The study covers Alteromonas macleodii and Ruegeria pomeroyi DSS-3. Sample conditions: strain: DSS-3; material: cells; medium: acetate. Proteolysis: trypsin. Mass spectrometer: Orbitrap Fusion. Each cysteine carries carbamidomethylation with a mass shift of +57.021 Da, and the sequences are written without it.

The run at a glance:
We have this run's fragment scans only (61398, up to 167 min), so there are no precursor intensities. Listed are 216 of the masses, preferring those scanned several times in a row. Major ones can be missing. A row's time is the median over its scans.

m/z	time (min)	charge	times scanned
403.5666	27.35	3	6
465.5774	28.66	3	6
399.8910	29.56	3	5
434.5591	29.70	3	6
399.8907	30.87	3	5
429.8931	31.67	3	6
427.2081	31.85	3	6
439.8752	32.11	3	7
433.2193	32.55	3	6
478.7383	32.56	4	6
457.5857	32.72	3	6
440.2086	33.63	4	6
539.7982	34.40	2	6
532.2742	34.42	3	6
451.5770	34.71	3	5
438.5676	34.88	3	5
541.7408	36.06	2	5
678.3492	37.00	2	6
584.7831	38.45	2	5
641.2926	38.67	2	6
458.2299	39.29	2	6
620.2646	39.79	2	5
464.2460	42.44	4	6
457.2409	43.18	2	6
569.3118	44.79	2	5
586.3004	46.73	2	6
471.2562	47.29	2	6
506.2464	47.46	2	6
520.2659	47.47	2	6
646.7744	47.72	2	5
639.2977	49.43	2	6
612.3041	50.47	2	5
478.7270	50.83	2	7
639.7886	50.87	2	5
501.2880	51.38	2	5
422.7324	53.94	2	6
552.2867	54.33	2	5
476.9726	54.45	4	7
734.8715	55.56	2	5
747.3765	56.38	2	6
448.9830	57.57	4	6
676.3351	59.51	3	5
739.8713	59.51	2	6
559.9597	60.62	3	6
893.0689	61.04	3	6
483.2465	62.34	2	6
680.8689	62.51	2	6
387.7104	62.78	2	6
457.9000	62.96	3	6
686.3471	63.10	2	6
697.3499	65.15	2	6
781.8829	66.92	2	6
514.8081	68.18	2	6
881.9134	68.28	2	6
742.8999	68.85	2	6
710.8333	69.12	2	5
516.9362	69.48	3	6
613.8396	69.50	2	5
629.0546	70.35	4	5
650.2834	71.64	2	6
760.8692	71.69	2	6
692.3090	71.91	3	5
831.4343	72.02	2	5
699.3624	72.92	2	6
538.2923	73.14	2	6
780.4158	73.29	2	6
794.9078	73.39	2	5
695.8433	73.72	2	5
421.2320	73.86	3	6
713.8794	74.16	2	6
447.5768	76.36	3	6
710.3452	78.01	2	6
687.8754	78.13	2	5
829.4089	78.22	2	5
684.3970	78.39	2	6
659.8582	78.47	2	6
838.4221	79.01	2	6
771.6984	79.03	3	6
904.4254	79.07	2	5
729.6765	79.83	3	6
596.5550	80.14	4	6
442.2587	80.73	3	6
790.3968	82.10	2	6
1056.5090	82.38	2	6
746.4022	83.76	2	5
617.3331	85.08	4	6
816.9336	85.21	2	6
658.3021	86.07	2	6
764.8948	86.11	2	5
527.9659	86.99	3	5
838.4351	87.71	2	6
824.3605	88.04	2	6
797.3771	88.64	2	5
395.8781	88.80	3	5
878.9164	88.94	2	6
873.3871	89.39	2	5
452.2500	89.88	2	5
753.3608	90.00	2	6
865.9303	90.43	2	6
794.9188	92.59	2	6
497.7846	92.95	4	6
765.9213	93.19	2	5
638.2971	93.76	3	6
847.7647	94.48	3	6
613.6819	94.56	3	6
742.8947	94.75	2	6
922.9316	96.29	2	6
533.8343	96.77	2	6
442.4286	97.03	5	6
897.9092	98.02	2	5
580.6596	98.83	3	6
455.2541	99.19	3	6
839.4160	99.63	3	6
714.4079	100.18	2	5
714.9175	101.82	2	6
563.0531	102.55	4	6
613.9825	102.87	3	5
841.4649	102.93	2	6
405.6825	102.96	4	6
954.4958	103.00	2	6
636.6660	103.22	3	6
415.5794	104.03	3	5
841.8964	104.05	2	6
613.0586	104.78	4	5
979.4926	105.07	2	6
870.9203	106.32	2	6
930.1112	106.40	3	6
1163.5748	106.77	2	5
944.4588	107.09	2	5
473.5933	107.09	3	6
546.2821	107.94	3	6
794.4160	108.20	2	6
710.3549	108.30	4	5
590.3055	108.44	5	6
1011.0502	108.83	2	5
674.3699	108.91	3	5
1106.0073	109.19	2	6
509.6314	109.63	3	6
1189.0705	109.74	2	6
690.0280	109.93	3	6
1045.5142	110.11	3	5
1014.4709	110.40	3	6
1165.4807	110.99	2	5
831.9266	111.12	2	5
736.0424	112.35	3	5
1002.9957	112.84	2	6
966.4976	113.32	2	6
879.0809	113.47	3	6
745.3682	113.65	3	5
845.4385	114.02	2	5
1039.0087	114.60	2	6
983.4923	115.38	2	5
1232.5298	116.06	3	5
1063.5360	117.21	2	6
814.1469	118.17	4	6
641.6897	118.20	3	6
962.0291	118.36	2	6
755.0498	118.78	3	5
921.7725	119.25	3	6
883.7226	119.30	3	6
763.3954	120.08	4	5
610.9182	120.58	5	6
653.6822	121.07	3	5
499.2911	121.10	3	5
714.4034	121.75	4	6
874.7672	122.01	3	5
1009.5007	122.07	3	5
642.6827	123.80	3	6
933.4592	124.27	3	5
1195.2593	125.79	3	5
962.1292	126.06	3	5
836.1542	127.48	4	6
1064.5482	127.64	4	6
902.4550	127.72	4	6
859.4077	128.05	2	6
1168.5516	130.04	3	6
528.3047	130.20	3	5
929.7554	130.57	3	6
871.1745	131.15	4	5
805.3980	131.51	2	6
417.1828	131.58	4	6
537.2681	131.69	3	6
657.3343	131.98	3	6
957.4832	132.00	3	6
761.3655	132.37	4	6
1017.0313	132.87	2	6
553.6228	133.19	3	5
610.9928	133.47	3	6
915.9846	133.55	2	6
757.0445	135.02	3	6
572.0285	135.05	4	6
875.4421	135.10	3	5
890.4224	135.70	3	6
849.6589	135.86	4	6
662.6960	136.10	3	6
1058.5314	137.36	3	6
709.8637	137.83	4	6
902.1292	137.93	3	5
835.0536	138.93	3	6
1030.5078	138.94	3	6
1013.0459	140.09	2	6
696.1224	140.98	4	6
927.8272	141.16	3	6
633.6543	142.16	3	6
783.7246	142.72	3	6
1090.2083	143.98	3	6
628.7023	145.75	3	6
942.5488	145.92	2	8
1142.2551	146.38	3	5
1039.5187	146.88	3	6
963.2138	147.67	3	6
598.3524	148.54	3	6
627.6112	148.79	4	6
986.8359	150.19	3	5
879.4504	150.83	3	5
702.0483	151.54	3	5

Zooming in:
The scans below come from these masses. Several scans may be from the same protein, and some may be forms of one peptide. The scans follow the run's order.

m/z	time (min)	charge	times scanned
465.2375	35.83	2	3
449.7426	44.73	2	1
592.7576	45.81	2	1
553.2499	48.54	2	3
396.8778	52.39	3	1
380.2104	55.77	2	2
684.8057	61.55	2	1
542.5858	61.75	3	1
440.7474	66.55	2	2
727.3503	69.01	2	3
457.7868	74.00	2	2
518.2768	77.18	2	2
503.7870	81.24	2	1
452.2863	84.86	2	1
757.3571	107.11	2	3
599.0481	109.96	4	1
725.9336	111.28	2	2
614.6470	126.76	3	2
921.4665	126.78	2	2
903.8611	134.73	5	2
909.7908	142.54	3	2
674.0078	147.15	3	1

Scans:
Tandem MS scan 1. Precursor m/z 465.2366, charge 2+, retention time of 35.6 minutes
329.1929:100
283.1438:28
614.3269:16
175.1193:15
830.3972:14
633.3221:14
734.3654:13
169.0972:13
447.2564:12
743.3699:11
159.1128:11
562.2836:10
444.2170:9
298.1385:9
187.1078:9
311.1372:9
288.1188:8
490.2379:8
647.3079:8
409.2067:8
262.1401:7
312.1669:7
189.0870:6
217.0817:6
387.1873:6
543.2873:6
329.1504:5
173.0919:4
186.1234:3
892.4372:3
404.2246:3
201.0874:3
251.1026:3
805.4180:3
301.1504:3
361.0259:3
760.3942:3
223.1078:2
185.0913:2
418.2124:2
Peak annotations: y1 175.1193, y3 329.1929, y4 444.2170, y5 543.2873, y6 614.3269, y7 743.3699, y8 830.3972, b2 187.1078, b4 387.1873, y3-NH3 312.1669, b2-H2O 169.0972, b3-H2O 298.1385, a2 159.1128, EA-CO internal 173.0919, SE-CO internal 189.0870, EA internal 201.0874, SE internal 217.0817, SEA internal 288.1188
Hits:
* VSEAVDPGR (confidence 0.99)

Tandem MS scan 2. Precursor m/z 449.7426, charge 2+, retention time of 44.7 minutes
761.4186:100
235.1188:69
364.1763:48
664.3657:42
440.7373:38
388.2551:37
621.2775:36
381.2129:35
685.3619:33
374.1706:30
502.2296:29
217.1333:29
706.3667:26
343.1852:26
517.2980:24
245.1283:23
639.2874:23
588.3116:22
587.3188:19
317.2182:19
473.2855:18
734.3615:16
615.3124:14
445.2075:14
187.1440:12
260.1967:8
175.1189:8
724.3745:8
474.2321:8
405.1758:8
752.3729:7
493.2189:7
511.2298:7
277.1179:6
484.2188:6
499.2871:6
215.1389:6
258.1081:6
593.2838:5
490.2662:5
Peak annotations: y2 260.1967, y3 317.2182, y4 388.2551, y5 517.2980, y6 664.3657, y7 761.4186, y7(2+) 381.2129, b2 235.1188, b4 511.2298, b6 639.2874, b7 752.3729, y5-H2O 499.2871, b3-H2O 364.1763, b4-H2O 493.2189, b6-H2O 621.2775, b7-H2O 734.3615, a7 724.3745, precursor-H2O(2+) 440.7373, PF-CO internal 217.1333, PF internal 245.1283, EAG internal 258.1081, FE internal 277.1179, PFE internal 374.1706, FEAG internal 405.1758, PFEA internal 445.2075, PFEAG internal 502.2296, PFEAGI internal 615.3124
Hits:
* HPFEAGIK (confidence 0.99)

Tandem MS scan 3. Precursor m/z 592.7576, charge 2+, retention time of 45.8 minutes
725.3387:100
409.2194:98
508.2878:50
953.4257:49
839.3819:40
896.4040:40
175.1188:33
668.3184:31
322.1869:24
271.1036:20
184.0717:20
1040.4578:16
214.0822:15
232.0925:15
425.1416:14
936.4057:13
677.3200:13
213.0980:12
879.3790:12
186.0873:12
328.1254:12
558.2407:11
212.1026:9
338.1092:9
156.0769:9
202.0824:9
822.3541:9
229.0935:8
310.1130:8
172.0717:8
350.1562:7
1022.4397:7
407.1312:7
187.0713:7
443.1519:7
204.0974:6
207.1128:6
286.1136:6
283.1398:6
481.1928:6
Peak annotations: y1 175.1188, y2 322.1869, y3 409.2194, y4 508.2878, y5 668.3184, y6 725.3387, y7 839.3819, y8 896.4040, y9 953.4257, y10 1040.4578, b3 232.0925, y7-NH3 822.3541, y8-NH3 879.3790, y9-NH3 936.4057, y10-H2O 1022.4397, b3-H2O 214.0822, b4-H2O 271.1036, b5-H2O 328.1254, b6-NH3 443.1519, a3 204.0974, GN internal 172.0717, GSG-H2O internal 184.0717, GSG internal 202.0824, GGN internal 229.0935, GGNG internal 286.1136
Hits:
* SGSGGNGCVSFR (confidence 0.99)

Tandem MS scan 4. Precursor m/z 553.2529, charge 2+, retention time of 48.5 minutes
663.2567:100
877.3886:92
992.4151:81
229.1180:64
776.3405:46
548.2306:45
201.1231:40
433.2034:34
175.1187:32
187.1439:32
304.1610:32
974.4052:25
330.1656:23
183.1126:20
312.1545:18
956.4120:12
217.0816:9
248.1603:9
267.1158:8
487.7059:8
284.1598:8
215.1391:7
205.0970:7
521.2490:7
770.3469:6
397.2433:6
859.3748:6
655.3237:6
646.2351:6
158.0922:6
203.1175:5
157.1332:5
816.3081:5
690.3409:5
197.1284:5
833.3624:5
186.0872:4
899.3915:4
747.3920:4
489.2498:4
Peak annotations: y1 175.1187, y2 304.1610, y3 433.2034, y4 548.2306, y5 663.2567, y6 776.3405, y7 877.3886, y8 992.4151, b2 229.1180, b3 330.1656, y1-NH3 158.0922, y5-NH3 646.2351, y7-H2O 859.3748, y8-H2O 974.4052, y8-H2O(2+) 487.7059, b3-H2O 312.1545, a2 201.1231, TL-CO internal 187.1439, TL-H2O internal 197.1284, TL internal 215.1391, DT internal 217.0816
Hits:
* IDTLDDEER (confidence 0.99)

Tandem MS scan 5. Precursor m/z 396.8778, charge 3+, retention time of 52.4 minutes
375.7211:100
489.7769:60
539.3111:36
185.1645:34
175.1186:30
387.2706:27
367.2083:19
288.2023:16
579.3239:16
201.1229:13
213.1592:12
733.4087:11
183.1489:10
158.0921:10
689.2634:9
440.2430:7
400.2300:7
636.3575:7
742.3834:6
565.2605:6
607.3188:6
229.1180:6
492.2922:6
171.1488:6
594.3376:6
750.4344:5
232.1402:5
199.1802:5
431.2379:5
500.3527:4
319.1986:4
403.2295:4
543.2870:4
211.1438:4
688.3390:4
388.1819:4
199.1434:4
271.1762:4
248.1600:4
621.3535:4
Peak annotations: y1 175.1186, y2 288.2023, y3 387.2706, y4 500.3527, b4 388.1819, y1-NH3 158.0921, y2-NH3 271.1762
Hits:
* SGKDGEDIVLR (confidence 0.99)

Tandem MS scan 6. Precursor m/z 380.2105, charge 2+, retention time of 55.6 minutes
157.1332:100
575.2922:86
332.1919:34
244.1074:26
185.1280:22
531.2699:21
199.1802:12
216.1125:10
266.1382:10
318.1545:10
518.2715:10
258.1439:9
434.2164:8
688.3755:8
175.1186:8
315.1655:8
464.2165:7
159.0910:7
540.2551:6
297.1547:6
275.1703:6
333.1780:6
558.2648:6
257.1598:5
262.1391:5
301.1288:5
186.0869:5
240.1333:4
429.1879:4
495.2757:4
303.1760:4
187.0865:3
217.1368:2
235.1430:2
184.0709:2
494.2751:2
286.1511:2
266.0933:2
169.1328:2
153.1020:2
Peak annotations: y2 275.1703, y3 332.1919, y4 518.2715, y5 575.2922, y6 688.3755, b2 185.1280, y2-H2O 257.1598, y2-NH3 258.1439, y3-NH3 315.1655, y5-NH3 558.2648, a2 157.1332, GQ internal 186.0869, GW-CO internal 216.1125, GW internal 244.1074, GWG internal 301.1288, GWGQ internal 429.1879, imm. W 159.0910
Hits:
* ALGWGQK (confidence 0.99)

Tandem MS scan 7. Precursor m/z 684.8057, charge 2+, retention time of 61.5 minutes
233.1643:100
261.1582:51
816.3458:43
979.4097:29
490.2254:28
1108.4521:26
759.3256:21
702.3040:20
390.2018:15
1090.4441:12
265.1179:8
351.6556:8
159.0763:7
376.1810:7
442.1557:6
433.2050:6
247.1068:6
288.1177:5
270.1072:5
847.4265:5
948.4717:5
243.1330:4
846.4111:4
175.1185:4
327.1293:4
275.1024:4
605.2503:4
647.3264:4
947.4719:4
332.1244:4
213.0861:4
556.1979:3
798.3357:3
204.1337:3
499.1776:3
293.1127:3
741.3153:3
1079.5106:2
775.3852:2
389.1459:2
Peak annotations: y2 204.1337, y4 376.1810, y5 433.2050, y6 490.2254, y7 605.2503, y8 702.3040, y8(2+) 351.6556, y9 759.3256, y10 816.3458, y11 979.4097, b2 261.1582, b3 390.2018, b11 1108.4521, y9-H2O 741.3153, y10-H2O 798.3357, b11-H2O 1090.4441, a2 233.1643, PD internal 213.0861, IE internal 243.1330, EY-CO internal 265.1179, GPD internal 270.1072, EY-H2O internal 275.1024, EY internal 293.1127, GGPD internal 327.1293, PDGGD internal 442.1557, PDGGDG internal 499.1776
Hits:
* FIEYGGPDGGDGGK (confidence 0.99)
Probably mixed in: SAEMTAQWQASR, charge 2, m/z 683.31; its peaks: b2 159.0763, y1 175.1185, b3 288.1177, y5 647.3264, y6 775.3852, y8 947.4719

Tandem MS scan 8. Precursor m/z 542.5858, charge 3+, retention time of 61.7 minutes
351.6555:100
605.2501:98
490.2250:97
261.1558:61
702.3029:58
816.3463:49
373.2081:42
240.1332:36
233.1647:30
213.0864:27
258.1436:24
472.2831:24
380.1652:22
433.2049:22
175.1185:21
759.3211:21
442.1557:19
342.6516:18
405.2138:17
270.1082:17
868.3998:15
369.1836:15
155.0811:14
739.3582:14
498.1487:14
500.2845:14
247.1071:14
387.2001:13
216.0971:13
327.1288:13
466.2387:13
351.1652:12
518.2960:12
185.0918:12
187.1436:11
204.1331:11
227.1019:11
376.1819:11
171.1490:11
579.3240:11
Compared with scan 7, this peptide measures about 257.14 Da heavier. The peaks in common include that scan's y4, y5, y6, y7, y8, y8(2+), y9 and y10. Shifted by that mass: scan 7's b2 to 518.2960 (b4 here).
Peak annotations: y2 204.1331, y3 261.1558, y4 376.1819, y5 433.2049, y6 490.2250, y7 605.2501, y8 702.3029, y8(2+) 351.6555, y9 759.3211, y9(2+) 380.1652, y10 816.3463, b2 258.1436, b3 405.2138, b4 518.2960, y8-H2O(2+) 342.6516, b2-H2O 240.1332, b3-H2O 387.2001, b4-H2O 500.2845, GP internal 155.0811, PD-CO internal 185.0918, PD internal 213.0864, GPD internal 270.1082, GGPD internal 327.1288, PDGGD internal 442.1557
Hits:
* EKFIEYGGPDGGDGGK (confidence 0.99)

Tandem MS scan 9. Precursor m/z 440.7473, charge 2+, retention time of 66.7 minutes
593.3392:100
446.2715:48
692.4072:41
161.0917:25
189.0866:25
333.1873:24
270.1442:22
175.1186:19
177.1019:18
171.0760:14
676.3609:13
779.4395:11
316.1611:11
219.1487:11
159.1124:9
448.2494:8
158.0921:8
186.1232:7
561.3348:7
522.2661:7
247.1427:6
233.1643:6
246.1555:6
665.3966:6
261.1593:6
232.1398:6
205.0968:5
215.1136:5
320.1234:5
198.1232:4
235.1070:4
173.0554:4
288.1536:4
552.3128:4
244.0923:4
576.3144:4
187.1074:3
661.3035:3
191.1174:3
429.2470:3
Peak annotations: y1 175.1186, y2 232.1398, y3 333.1873, y4 446.2715, y5 593.3392, y6 692.4072, y7 779.4395, b2 189.0866, b3 288.1536, y1-NH3 158.0921, y2-NH3 215.1136, y3-NH3 316.1611, y4-NH3 429.2470, y5-NH3 576.3144, b2-H2O 171.0760, b3-H2O 270.1442, a2 161.0917, SV-CO internal 159.1124, SV internal 187.1074, VF-CO internal 219.1487, FL-CO internal 233.1643, VF internal 247.1427, FL internal 261.1593
Hits:
* TSVFLTGR (confidence 0.99)

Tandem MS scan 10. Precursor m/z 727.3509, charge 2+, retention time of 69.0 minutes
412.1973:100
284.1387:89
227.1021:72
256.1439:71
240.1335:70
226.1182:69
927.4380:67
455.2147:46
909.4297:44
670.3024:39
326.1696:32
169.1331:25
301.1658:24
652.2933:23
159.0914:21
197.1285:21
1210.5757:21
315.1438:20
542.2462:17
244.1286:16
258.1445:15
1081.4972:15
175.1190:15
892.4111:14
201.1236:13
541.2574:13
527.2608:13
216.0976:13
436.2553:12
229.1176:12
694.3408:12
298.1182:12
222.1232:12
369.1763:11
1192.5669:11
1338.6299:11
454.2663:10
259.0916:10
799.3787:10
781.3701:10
Peak annotations: y2 244.1286, y4 527.2608, b2 258.1445, b4 454.2663, b7 799.3787, b8 927.4380, b10 1210.5757, b11 1338.6299, y2-H2O 226.1182, y2-NH3 227.1021, y3-H2O 412.1973, y9-H2O 1081.4972, b2-H2O 240.1335, b4-H2O 436.2553, b6-H2O 694.3408, b7-H2O 781.3701, b8-H2O 909.4297, b8-H2O(2+) 455.2147, b10-H2O 1192.5669, PV-CO internal 169.1331, PV internal 197.1285, VE-CO internal 201.1236, SQ internal 216.0976, VE internal 229.1176, PW-CO internal 256.1439, EE internal 259.0916, PW internal 284.1387, WQ internal 315.1438, PVE internal 326.1696, PVEES internal 542.2462, PVEESQ internal 670.3024, imm. W 159.0914
Hits:
* EKPVEESQPWQP (confidence 0.99)

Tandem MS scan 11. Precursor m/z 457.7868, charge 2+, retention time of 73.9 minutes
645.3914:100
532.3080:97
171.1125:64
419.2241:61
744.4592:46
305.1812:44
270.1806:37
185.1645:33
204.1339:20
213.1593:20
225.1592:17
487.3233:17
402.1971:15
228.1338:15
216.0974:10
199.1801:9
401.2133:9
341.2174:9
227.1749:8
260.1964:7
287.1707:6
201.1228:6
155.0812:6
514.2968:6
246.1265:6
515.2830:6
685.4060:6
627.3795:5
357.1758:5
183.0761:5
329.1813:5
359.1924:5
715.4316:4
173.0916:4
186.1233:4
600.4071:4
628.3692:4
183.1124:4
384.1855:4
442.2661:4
Peak annotations: y2 204.1339, y3 305.1812, y4 419.2241, y5 532.3080, y6 645.3914, y7 744.4592, b2 171.1125, b3 270.1806, y2-H2O 186.1233, y3-H2O 287.1707, y4-H2O 401.2133, y4-NH3 402.1971, y5-H2O 514.2968, y5-NH3 515.2830, y6-H2O 627.3795, y6-NH3 628.3692, LV-CO internal 185.1645, LI-CO internal 199.1801, LV internal 213.1593, NT internal 216.0974, LI internal 227.1749, IN internal 228.1338, INT internal 329.1813, LIN internal 341.2174, LINT internal 442.2661
Hits:
* GLVLINTGK (confidence 0.99)

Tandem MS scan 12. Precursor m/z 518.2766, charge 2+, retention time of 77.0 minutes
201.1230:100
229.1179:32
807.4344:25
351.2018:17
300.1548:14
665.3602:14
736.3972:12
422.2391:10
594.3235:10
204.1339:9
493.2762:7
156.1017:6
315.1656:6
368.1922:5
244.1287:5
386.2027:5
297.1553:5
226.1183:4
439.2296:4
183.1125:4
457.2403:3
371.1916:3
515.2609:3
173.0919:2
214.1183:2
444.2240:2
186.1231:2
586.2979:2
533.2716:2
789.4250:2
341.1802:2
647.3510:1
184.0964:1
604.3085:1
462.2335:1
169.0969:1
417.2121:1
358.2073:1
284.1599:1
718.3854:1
Peak annotations: y2 204.1339, y3 351.2018, y4 422.2391, y5 493.2762, y6 594.3235, y7 665.3602, y8 736.3972, y9 807.4344, b2 229.1179, b3 300.1548, b4 371.1916, y2-H2O 186.1231, y7-H2O 647.3510, y8-H2O 718.3854, y9-H2O 789.4250, a2 201.1230, AT internal 173.0919, AAA internal 214.1183, AAT-H2O internal 226.1183, AAT internal 244.1287, AAAT internal 315.1656
Hits:
* DIAAATAAFGK (confidence 0.99)

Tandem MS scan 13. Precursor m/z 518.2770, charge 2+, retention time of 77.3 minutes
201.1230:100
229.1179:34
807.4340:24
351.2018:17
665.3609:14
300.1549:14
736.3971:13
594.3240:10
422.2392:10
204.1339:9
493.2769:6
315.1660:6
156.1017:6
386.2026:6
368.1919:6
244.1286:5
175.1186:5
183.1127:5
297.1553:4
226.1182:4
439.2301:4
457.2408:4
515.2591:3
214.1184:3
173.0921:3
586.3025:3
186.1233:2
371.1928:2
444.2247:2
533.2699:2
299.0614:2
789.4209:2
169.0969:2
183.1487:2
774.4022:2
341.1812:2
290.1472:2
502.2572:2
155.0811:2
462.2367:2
The same precursor as scan 12 and at about the same time. Shared peaks include that scan's y2, y3, y4, y5, y6, y7, y8 and y9.
Peak annotations: y2 204.1339, y3 351.2018, y4 422.2392, y5 493.2769, y6 594.3240, y7 665.3609, y8 736.3971, y9 807.4340, b2 229.1179, b3 300.1549, b4 371.1928, y2-H2O 186.1233, y9-H2O 789.4209, a2 201.1230, AT-H2O internal 155.0811, AT internal 173.0921, AAA internal 214.1184, AAT-H2O internal 226.1182, AAT internal 244.1286, AAF internal 290.1472, AAAT internal 315.1660
Hits:
* DIAAATAAFGK (confidence 0.99)

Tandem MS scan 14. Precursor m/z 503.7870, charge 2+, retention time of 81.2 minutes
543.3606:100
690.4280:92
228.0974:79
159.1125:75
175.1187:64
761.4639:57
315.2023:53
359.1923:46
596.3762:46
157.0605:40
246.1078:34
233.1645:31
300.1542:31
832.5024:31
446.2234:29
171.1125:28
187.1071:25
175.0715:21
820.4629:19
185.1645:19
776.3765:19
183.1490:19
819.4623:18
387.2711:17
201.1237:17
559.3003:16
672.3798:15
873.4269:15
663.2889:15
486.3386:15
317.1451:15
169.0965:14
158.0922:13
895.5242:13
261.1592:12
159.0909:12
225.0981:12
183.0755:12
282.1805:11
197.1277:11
Peak annotations: y1 175.1187, y3 387.2711, y4 486.3386, y5 543.3606, y6 690.4280, y7 761.4639, y8 832.5024, b2 175.0715, b3 246.1078, b4 317.1451, y1-NH3 158.0922, b2-H2O 157.0605, b3-H2O 228.0974
Hits:
* SSAAFGVVIR (confidence 0.99)

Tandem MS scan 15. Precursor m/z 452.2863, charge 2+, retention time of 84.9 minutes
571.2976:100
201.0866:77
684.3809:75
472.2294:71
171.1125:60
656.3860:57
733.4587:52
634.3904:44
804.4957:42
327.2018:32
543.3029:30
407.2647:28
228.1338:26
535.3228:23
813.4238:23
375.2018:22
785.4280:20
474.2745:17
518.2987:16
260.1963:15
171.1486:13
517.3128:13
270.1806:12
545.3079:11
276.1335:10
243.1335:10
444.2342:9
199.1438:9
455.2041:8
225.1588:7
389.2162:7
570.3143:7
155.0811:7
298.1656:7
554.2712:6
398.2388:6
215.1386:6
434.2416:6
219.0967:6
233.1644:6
Peak annotations: y2 260.1963, y3 407.2647, y4 535.3228, y5 634.3904, y6 733.4587, y7 804.4957, b2 171.1125, b3 270.1806, y4-H2O 517.3128, y4-NH3 518.2987, VVQ internal 327.2018, VQF internal 375.2018, QFI internal 389.2162, AVVQ internal 398.2388
Hits:
* VAVVQFIK (confidence 0.99)
Probably mixed in: RWEVLEA, charge 2, m/z 451.74; its peaks: y2 219.0967, b3 472.2294, b4 571.2976, b5 684.3809, b6 813.4238

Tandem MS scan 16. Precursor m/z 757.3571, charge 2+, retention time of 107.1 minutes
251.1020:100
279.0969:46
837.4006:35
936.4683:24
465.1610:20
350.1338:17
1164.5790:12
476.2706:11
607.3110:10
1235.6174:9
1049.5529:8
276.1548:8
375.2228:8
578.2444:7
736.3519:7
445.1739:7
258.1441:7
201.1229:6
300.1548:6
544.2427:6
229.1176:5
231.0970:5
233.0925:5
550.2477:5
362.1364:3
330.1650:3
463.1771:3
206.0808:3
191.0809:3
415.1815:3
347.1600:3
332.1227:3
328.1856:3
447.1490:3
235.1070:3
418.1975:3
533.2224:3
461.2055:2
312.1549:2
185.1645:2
Peak annotations: y2 276.1548, y3 375.2228, y4 476.2706, y5 607.3110, y6 736.3519, y7 837.4006, y8 936.4683, y9 1049.5529, y10 1164.5790, y11 1235.6174, b2 279.0969, b3 350.1338, b4 465.1610, b5 578.2444, y2-H2O 258.1441, b3-H2O 332.1227, b4-H2O 447.1490, a2 251.1020, a5 550.2477, VT internal 201.1229, DL internal 229.1176, TE internal 231.0970, YA internal 235.1070, ADL internal 300.1548, VTE-H2O internal 312.1549, DLV internal 328.1856, VTE internal 330.1650, TEM internal 362.1364, VTEM internal 461.2055
Hits:
* DYADLVTEMTVEK (confidence 0.99)

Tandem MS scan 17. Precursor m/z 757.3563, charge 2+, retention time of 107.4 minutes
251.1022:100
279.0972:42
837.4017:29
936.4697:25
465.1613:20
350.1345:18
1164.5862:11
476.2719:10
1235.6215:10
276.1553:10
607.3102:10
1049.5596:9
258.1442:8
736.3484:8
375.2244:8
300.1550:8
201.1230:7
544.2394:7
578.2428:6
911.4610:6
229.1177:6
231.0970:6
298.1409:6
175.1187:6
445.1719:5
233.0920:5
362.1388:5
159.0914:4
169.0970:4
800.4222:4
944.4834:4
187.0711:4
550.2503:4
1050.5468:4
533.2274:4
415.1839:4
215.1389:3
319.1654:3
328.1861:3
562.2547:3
The same precursor as scan 16 and at about the same time. The peaks in common include that scan's y4, y5, y6, y7, y8, y9, y10 and y11.
Peak annotations: y2 276.1553, y3 375.2244, y4 476.2719, y5 607.3102, y6 736.3484, y7 837.4017, y8 936.4697, y9 1049.5596, y10 1164.5862, y11 1235.6215, b2 279.0972, b3 350.1345, b4 465.1613, b5 578.2428, y2-H2O 258.1442, a2 251.1022, a5 550.2503, AD internal 187.0711, VT internal 201.1230, DL internal 229.1177, TE internal 231.0970, ADL internal 300.1550, DLV internal 328.1861, TEM internal 362.1388
Hits:
* DYADLVTEMTVEK (confidence 0.99)

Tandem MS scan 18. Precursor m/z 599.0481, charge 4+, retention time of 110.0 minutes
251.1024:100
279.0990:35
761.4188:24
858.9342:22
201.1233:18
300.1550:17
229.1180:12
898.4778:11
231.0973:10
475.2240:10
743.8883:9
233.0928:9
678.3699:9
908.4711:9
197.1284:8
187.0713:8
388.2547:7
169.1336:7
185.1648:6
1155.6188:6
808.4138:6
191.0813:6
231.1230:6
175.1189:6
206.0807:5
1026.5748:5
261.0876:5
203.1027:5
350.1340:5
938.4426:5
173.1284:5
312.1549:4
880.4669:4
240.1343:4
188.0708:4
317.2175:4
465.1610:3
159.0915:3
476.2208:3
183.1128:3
Compared with scan 16, the neutral mass is about 879.46 Da heavier. Recurring here: that scan's b2, b3 and b4. Moved by the same mass: scan 16's y2 to 1155.6188 (y10 here).
Peak annotations: y3 317.2175, y4 388.2547, y7 761.4188, y8 898.4778, y9 1026.5748, y10 1155.6188, y12(2+) 678.3699, y13(2+) 743.8883, y14(2+) 808.4138, y15(2+) 858.9342, y16(2+) 908.4711, b2 279.0990, b3 350.1340, b4 465.1610, y8-H2O 880.4669, b2-H2O 261.0876, a2 251.1024, VT-CO internal 173.1284, VT-H2O internal 183.1128, AD internal 187.0713, VT internal 201.1233, TE-CO internal 203.1027, DL internal 229.1180, TE internal 231.0973, ADL internal 300.1550
Hits:
* DYADLVTEMTVEKHPFEAGIK (confidence 0.99)

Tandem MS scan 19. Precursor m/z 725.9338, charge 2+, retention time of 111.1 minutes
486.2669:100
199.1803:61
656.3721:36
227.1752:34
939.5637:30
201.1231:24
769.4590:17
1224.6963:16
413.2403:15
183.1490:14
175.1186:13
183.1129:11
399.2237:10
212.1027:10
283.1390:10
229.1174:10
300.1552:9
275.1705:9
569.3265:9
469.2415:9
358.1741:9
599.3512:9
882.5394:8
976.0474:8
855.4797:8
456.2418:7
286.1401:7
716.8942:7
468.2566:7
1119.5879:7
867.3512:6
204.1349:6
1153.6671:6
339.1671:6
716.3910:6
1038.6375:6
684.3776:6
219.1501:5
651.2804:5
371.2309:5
Peak annotations: y2 204.1349, y3 275.1705, y5 486.2669, y6 599.3512, y7 656.3721, y8 769.4590, y9 882.5394, y10 939.5637, y11 1038.6375, y12 1153.6671, y13 1224.6963, b2 227.1752, b4 413.2403, b6 569.3265, y5-NH3 469.2415, a2 199.1803, PN internal 212.1027, PNA internal 283.1390, ADV internal 286.1401, IAD internal 300.1552, IADV internal 399.2237
Hits:
* LIADVGLLGLPNAGK (confidence 0.99)

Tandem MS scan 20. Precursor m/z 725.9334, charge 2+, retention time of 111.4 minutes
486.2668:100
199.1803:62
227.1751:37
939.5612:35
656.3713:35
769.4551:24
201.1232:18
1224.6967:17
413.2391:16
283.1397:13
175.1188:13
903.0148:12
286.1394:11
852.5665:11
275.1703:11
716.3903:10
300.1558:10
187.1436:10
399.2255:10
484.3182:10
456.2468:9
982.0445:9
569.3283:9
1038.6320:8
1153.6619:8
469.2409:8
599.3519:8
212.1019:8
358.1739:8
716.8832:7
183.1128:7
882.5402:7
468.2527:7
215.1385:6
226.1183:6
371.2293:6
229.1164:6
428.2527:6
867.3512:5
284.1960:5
Same precursor as scan 19 and at about the same time. Shared peaks include that scan's y6, y7, y8, y9, y10, y11, y12 and y13.
Peak annotations: y3 275.1703, y5 486.2668, y6 599.3519, y7 656.3713, y8 769.4551, y9 882.5402, y10 939.5612, y11 1038.6320, y12 1153.6619, y13 1224.6967, b2 227.1751, b4 413.2391, b6 569.3283, y5-NH3 469.2409, a2 199.1803, PN internal 212.1019, PNA internal 283.1397, GLL internal 284.1960, ADV internal 286.1394, IAD internal 300.1558, IADV internal 399.2255
Hits:
* LIADVGLLGLPNAGK (confidence 0.99)

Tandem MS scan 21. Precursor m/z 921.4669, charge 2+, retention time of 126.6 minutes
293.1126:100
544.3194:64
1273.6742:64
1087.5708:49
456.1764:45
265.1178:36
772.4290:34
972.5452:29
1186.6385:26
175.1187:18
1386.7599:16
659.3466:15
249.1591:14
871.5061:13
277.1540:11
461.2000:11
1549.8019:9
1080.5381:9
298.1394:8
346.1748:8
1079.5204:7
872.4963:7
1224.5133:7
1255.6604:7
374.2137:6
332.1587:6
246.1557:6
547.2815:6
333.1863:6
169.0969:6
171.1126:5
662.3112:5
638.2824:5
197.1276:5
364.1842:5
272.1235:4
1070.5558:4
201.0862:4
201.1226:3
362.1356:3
Peak annotations: y1 175.1187, y2 246.1557, y3 374.2137, y5 544.3194, y6 659.3466, y7 772.4290, y8 871.5061, y9 972.5452, y10 1087.5708, y11 1186.6385, y12 1273.6742, y13 1386.7599, b2 293.1126, b3 456.1764, y10-NH3 1070.5558, y12-H2O 1255.6604, b5-H2O 638.2824, a2 265.1178, GL internal 171.1126, LS internal 201.1226, YL-CO internal 249.1591, YL internal 277.1540, YLS-H2O internal 346.1748, YLS internal 364.1842
Hits:
* YEYLSVDTVLDGLQAR (confidence 0.99)

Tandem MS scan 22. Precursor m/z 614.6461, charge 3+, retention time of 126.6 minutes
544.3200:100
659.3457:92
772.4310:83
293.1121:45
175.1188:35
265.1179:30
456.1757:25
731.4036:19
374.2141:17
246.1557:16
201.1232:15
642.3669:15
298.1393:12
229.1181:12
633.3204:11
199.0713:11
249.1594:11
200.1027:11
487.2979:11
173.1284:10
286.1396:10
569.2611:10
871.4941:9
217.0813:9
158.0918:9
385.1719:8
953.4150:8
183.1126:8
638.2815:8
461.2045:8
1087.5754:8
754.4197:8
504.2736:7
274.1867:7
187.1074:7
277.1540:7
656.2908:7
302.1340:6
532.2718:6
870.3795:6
Same neutral mass as scan 21, at another charge and at about the same time. Shared peaks include scan 21's y1, y2, y3, y5, y6, y7, y8 and y10.
Peak annotations: y1 175.1188, y2 246.1557, y3 374.2141, y4 487.2979, y5 544.3200, y6 659.3457, y7 772.4310, y8 871.4941, y10 1087.5754, b2 293.1121, b3 456.1757, b4 569.2611, b5 656.2908, b7 870.3795, y1-NH3 158.0918, y7-H2O 754.4197, b5-H2O 638.2815, b8-H2O 953.4150, a2 265.1179, LS-CO internal 173.1284, LS-H2O internal 183.1126, SV internal 187.1074, DT-H2O internal 199.0713, QA internal 200.1027, LS internal 201.1232, DT internal 217.0813, LD internal 229.1181, YL-CO internal 249.1594, YL internal 277.1540, LDG internal 286.1396, SVD internal 302.1340
Hits:
* YEYLSVDTVLDGLQAR (confidence 0.99)

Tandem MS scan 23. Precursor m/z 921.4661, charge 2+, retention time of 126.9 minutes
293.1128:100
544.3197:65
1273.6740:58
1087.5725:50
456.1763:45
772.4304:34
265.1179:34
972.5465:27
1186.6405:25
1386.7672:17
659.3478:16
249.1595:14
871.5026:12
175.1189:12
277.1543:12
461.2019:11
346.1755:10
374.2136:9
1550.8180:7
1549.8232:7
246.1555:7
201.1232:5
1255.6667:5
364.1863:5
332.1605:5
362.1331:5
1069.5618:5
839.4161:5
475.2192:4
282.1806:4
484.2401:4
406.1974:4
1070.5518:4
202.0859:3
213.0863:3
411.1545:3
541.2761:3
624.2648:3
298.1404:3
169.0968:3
Same neutral mass as scan 22, in a different charge state and at about the same time. Shared peaks include that scan's y1, y2, y3, y5, y6, y7, y8 and y10.
Peak annotations: y1 175.1189, y2 246.1555, y3 374.2136, y5 544.3197, y6 659.3478, y7 772.4304, y8 871.5026, y9 972.5465, y10 1087.5725, y11 1186.6405, y12 1273.6740, y13 1386.7672, y14 1549.8232, b2 293.1128, b3 456.1763, y10-H2O 1069.5618, y10-NH3 1070.5518, y12-H2O 1255.6667, a2 265.1179, LS internal 201.1232, YL-CO internal 249.1595, YL internal 277.1543, YLS-H2O internal 346.1755, YLS internal 364.1863, EYL internal 406.1974, y14 isotope 1550.8180
Hits:
* YEYLSVDTVLDGLQAR (confidence 0.99)

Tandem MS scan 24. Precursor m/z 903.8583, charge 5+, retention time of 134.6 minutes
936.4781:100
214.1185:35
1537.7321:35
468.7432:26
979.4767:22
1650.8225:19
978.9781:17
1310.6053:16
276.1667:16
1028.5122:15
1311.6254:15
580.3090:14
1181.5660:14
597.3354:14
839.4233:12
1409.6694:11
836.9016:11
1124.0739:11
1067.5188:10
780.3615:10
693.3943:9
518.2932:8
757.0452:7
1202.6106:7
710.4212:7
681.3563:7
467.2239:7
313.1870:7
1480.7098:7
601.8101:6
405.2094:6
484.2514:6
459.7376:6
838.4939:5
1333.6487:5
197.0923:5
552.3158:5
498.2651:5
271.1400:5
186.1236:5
Peak annotations: none made
Hits: unidentified

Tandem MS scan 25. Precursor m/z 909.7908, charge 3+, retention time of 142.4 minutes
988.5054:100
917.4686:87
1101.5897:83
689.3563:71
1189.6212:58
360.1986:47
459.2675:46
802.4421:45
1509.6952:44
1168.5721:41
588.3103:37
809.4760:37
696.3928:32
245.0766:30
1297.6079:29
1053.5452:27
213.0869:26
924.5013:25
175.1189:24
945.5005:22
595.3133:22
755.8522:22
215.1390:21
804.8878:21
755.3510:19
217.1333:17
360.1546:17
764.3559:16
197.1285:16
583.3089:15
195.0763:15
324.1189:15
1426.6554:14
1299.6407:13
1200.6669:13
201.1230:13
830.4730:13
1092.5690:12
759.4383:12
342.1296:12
Peak annotations: y1 175.1189, y3 360.1986, y4 459.2675, y5 588.3103, y6 689.3563, y7 802.4421, y8 917.4686, y9 988.5054, y10 1101.5897, y11 1200.6669, b2 197.1285, b6 583.3089, b7 696.3928, b8 809.4760, b9 924.5013, b10 1053.5452, b11 1168.5721, b12 1297.6079, b13 1426.6554, b14-H2O 1509.6952, TV internal 201.1230, LT internal 215.1390, DE internal 245.0766
Hits:
* VPVGTEILDEDEETVLADLTEVGQR (confidence 0.95)
* PVVGTEILDEDEETVLADLTEVGQR (confidence 0.05)

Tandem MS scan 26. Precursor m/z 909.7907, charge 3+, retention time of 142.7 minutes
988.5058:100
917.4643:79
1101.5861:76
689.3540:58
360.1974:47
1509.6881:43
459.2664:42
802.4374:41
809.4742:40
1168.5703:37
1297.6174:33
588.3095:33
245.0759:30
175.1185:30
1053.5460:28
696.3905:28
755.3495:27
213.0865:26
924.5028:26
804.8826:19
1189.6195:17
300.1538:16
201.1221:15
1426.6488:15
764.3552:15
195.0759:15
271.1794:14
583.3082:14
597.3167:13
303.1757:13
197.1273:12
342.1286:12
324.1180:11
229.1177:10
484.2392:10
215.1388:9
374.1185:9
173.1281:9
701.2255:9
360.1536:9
The same precursor as scan 25 and at about the same time. Recurring here: that scan's y3, y4, y5, y6, y7, y8, y9 and y10.
Peak annotations: y1 175.1185, y2 303.1757, y3 360.1974, y4 459.2664, y5 588.3095, y6 689.3540, y7 802.4374, y8 917.4643, y9 988.5058, y10 1101.5861, b2 197.1273, b6 583.3082, b7 696.3905, b8 809.4742, b9 924.5028, b10 1053.5460, b11 1168.5703, b12 1297.6174, b13 1426.6488, b14-H2O 1509.6881, TV-CO internal 173.1281, TV internal 201.1221, LT internal 215.1388, LD internal 229.1177, DE internal 245.0759, LAD internal 300.1538, EDE internal 374.1185, PVGTE internal 484.2392
Hits:
* VPVGTEILDEDEETVLADLTEVGQR (confidence 0.95)
* PVVGTEILDEDEETVLADLTEVGQR (confidence 0.05)

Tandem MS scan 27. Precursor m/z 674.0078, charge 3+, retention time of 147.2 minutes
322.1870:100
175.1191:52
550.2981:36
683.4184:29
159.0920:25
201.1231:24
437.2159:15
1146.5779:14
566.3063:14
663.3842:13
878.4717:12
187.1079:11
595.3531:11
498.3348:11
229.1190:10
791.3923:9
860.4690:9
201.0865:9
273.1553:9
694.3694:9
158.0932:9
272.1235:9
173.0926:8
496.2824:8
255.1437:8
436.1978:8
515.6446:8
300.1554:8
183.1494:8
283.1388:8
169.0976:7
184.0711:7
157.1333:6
Peak annotations: y1 175.1191, y2 322.1870, y3 437.2159, y4 550.2981, y5 663.3842, y7 878.4717, y8(2+) 496.2824, y1-NH3 158.0932, y7-H2O 860.4690, y10-NH3 1146.5779, b3-H2O 184.0711, b4-H2O 283.1388, SV-H2O internal 169.0976, AE-CO internal 173.0926, SV internal 187.1079, AE internal 201.0865, ID-CO internal 201.1231, ID internal 229.1190, AEA internal 272.1235, EAV internal 300.1554, imm. W 159.0920
Hits:
* GGSVWAEAVDGLNTLIDFR (confidence 0.90)

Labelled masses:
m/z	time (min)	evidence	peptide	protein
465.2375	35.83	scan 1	VSEAVDPGR	cobO
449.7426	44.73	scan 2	HPFEAGIK	cobO
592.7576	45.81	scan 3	SGSGGNGCVSFR	obg
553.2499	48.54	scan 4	IDTLDDEER	obg
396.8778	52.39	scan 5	SGKDGEDIVLR	obg
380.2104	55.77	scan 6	ALGWGQK	cobO
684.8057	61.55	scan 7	FIEYGGPDGGDGGK	obg
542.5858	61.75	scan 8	EKFIEYGGPDGGDGGK	obg
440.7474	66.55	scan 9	TSVFLTGR	cobO
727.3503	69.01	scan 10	EKPVEESQPWQP	obg
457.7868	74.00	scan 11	GLVLINTGK	cobO
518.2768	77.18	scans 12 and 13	DIAAATAAFGK	cobO
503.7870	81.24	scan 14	SSAAFGVVIR	cobO
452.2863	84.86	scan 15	VAVVQFIK	cobO
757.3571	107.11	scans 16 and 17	DYADLVTEMTVEK	cobO
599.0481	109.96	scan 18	DYADLVTEMTVEKHPFEAGIK	cobO
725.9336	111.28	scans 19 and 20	LIADVGLLGLPNAGK	obg
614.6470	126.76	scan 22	YEYLSVDTVLDGLQAR	cobO
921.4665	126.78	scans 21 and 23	YEYLSVDTVLDGLQAR	cobO
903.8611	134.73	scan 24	unknown	-
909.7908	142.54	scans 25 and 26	VPVGTEILDEDEETVLADLTEVGQR	obg
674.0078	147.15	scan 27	GGSVWAEAVDGLNTLIDFR	obg

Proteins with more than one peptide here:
- Scans 1, 2, 6, 9, 11, 12, 13, 14, 15, 16, 17, 18, 21, 22 and 23: 11 peptides of Corrinoid adenosyltransferase (cobO, Q5LX46). These scans cover residues 22-39, 44-68, 104-114, 138-153, 157-164 and 172-192 of its 199 residues.
- Scans 3, 4, 5, 7, 8, 10, 19, 20, 25, 26 and 27: 9 peptides of GTPase Obg (obg, Q5LRY4). These scans cover residues 13-24, 26-60, 79-114, 158-172, 281-289 and 333-344 of its 344 residues.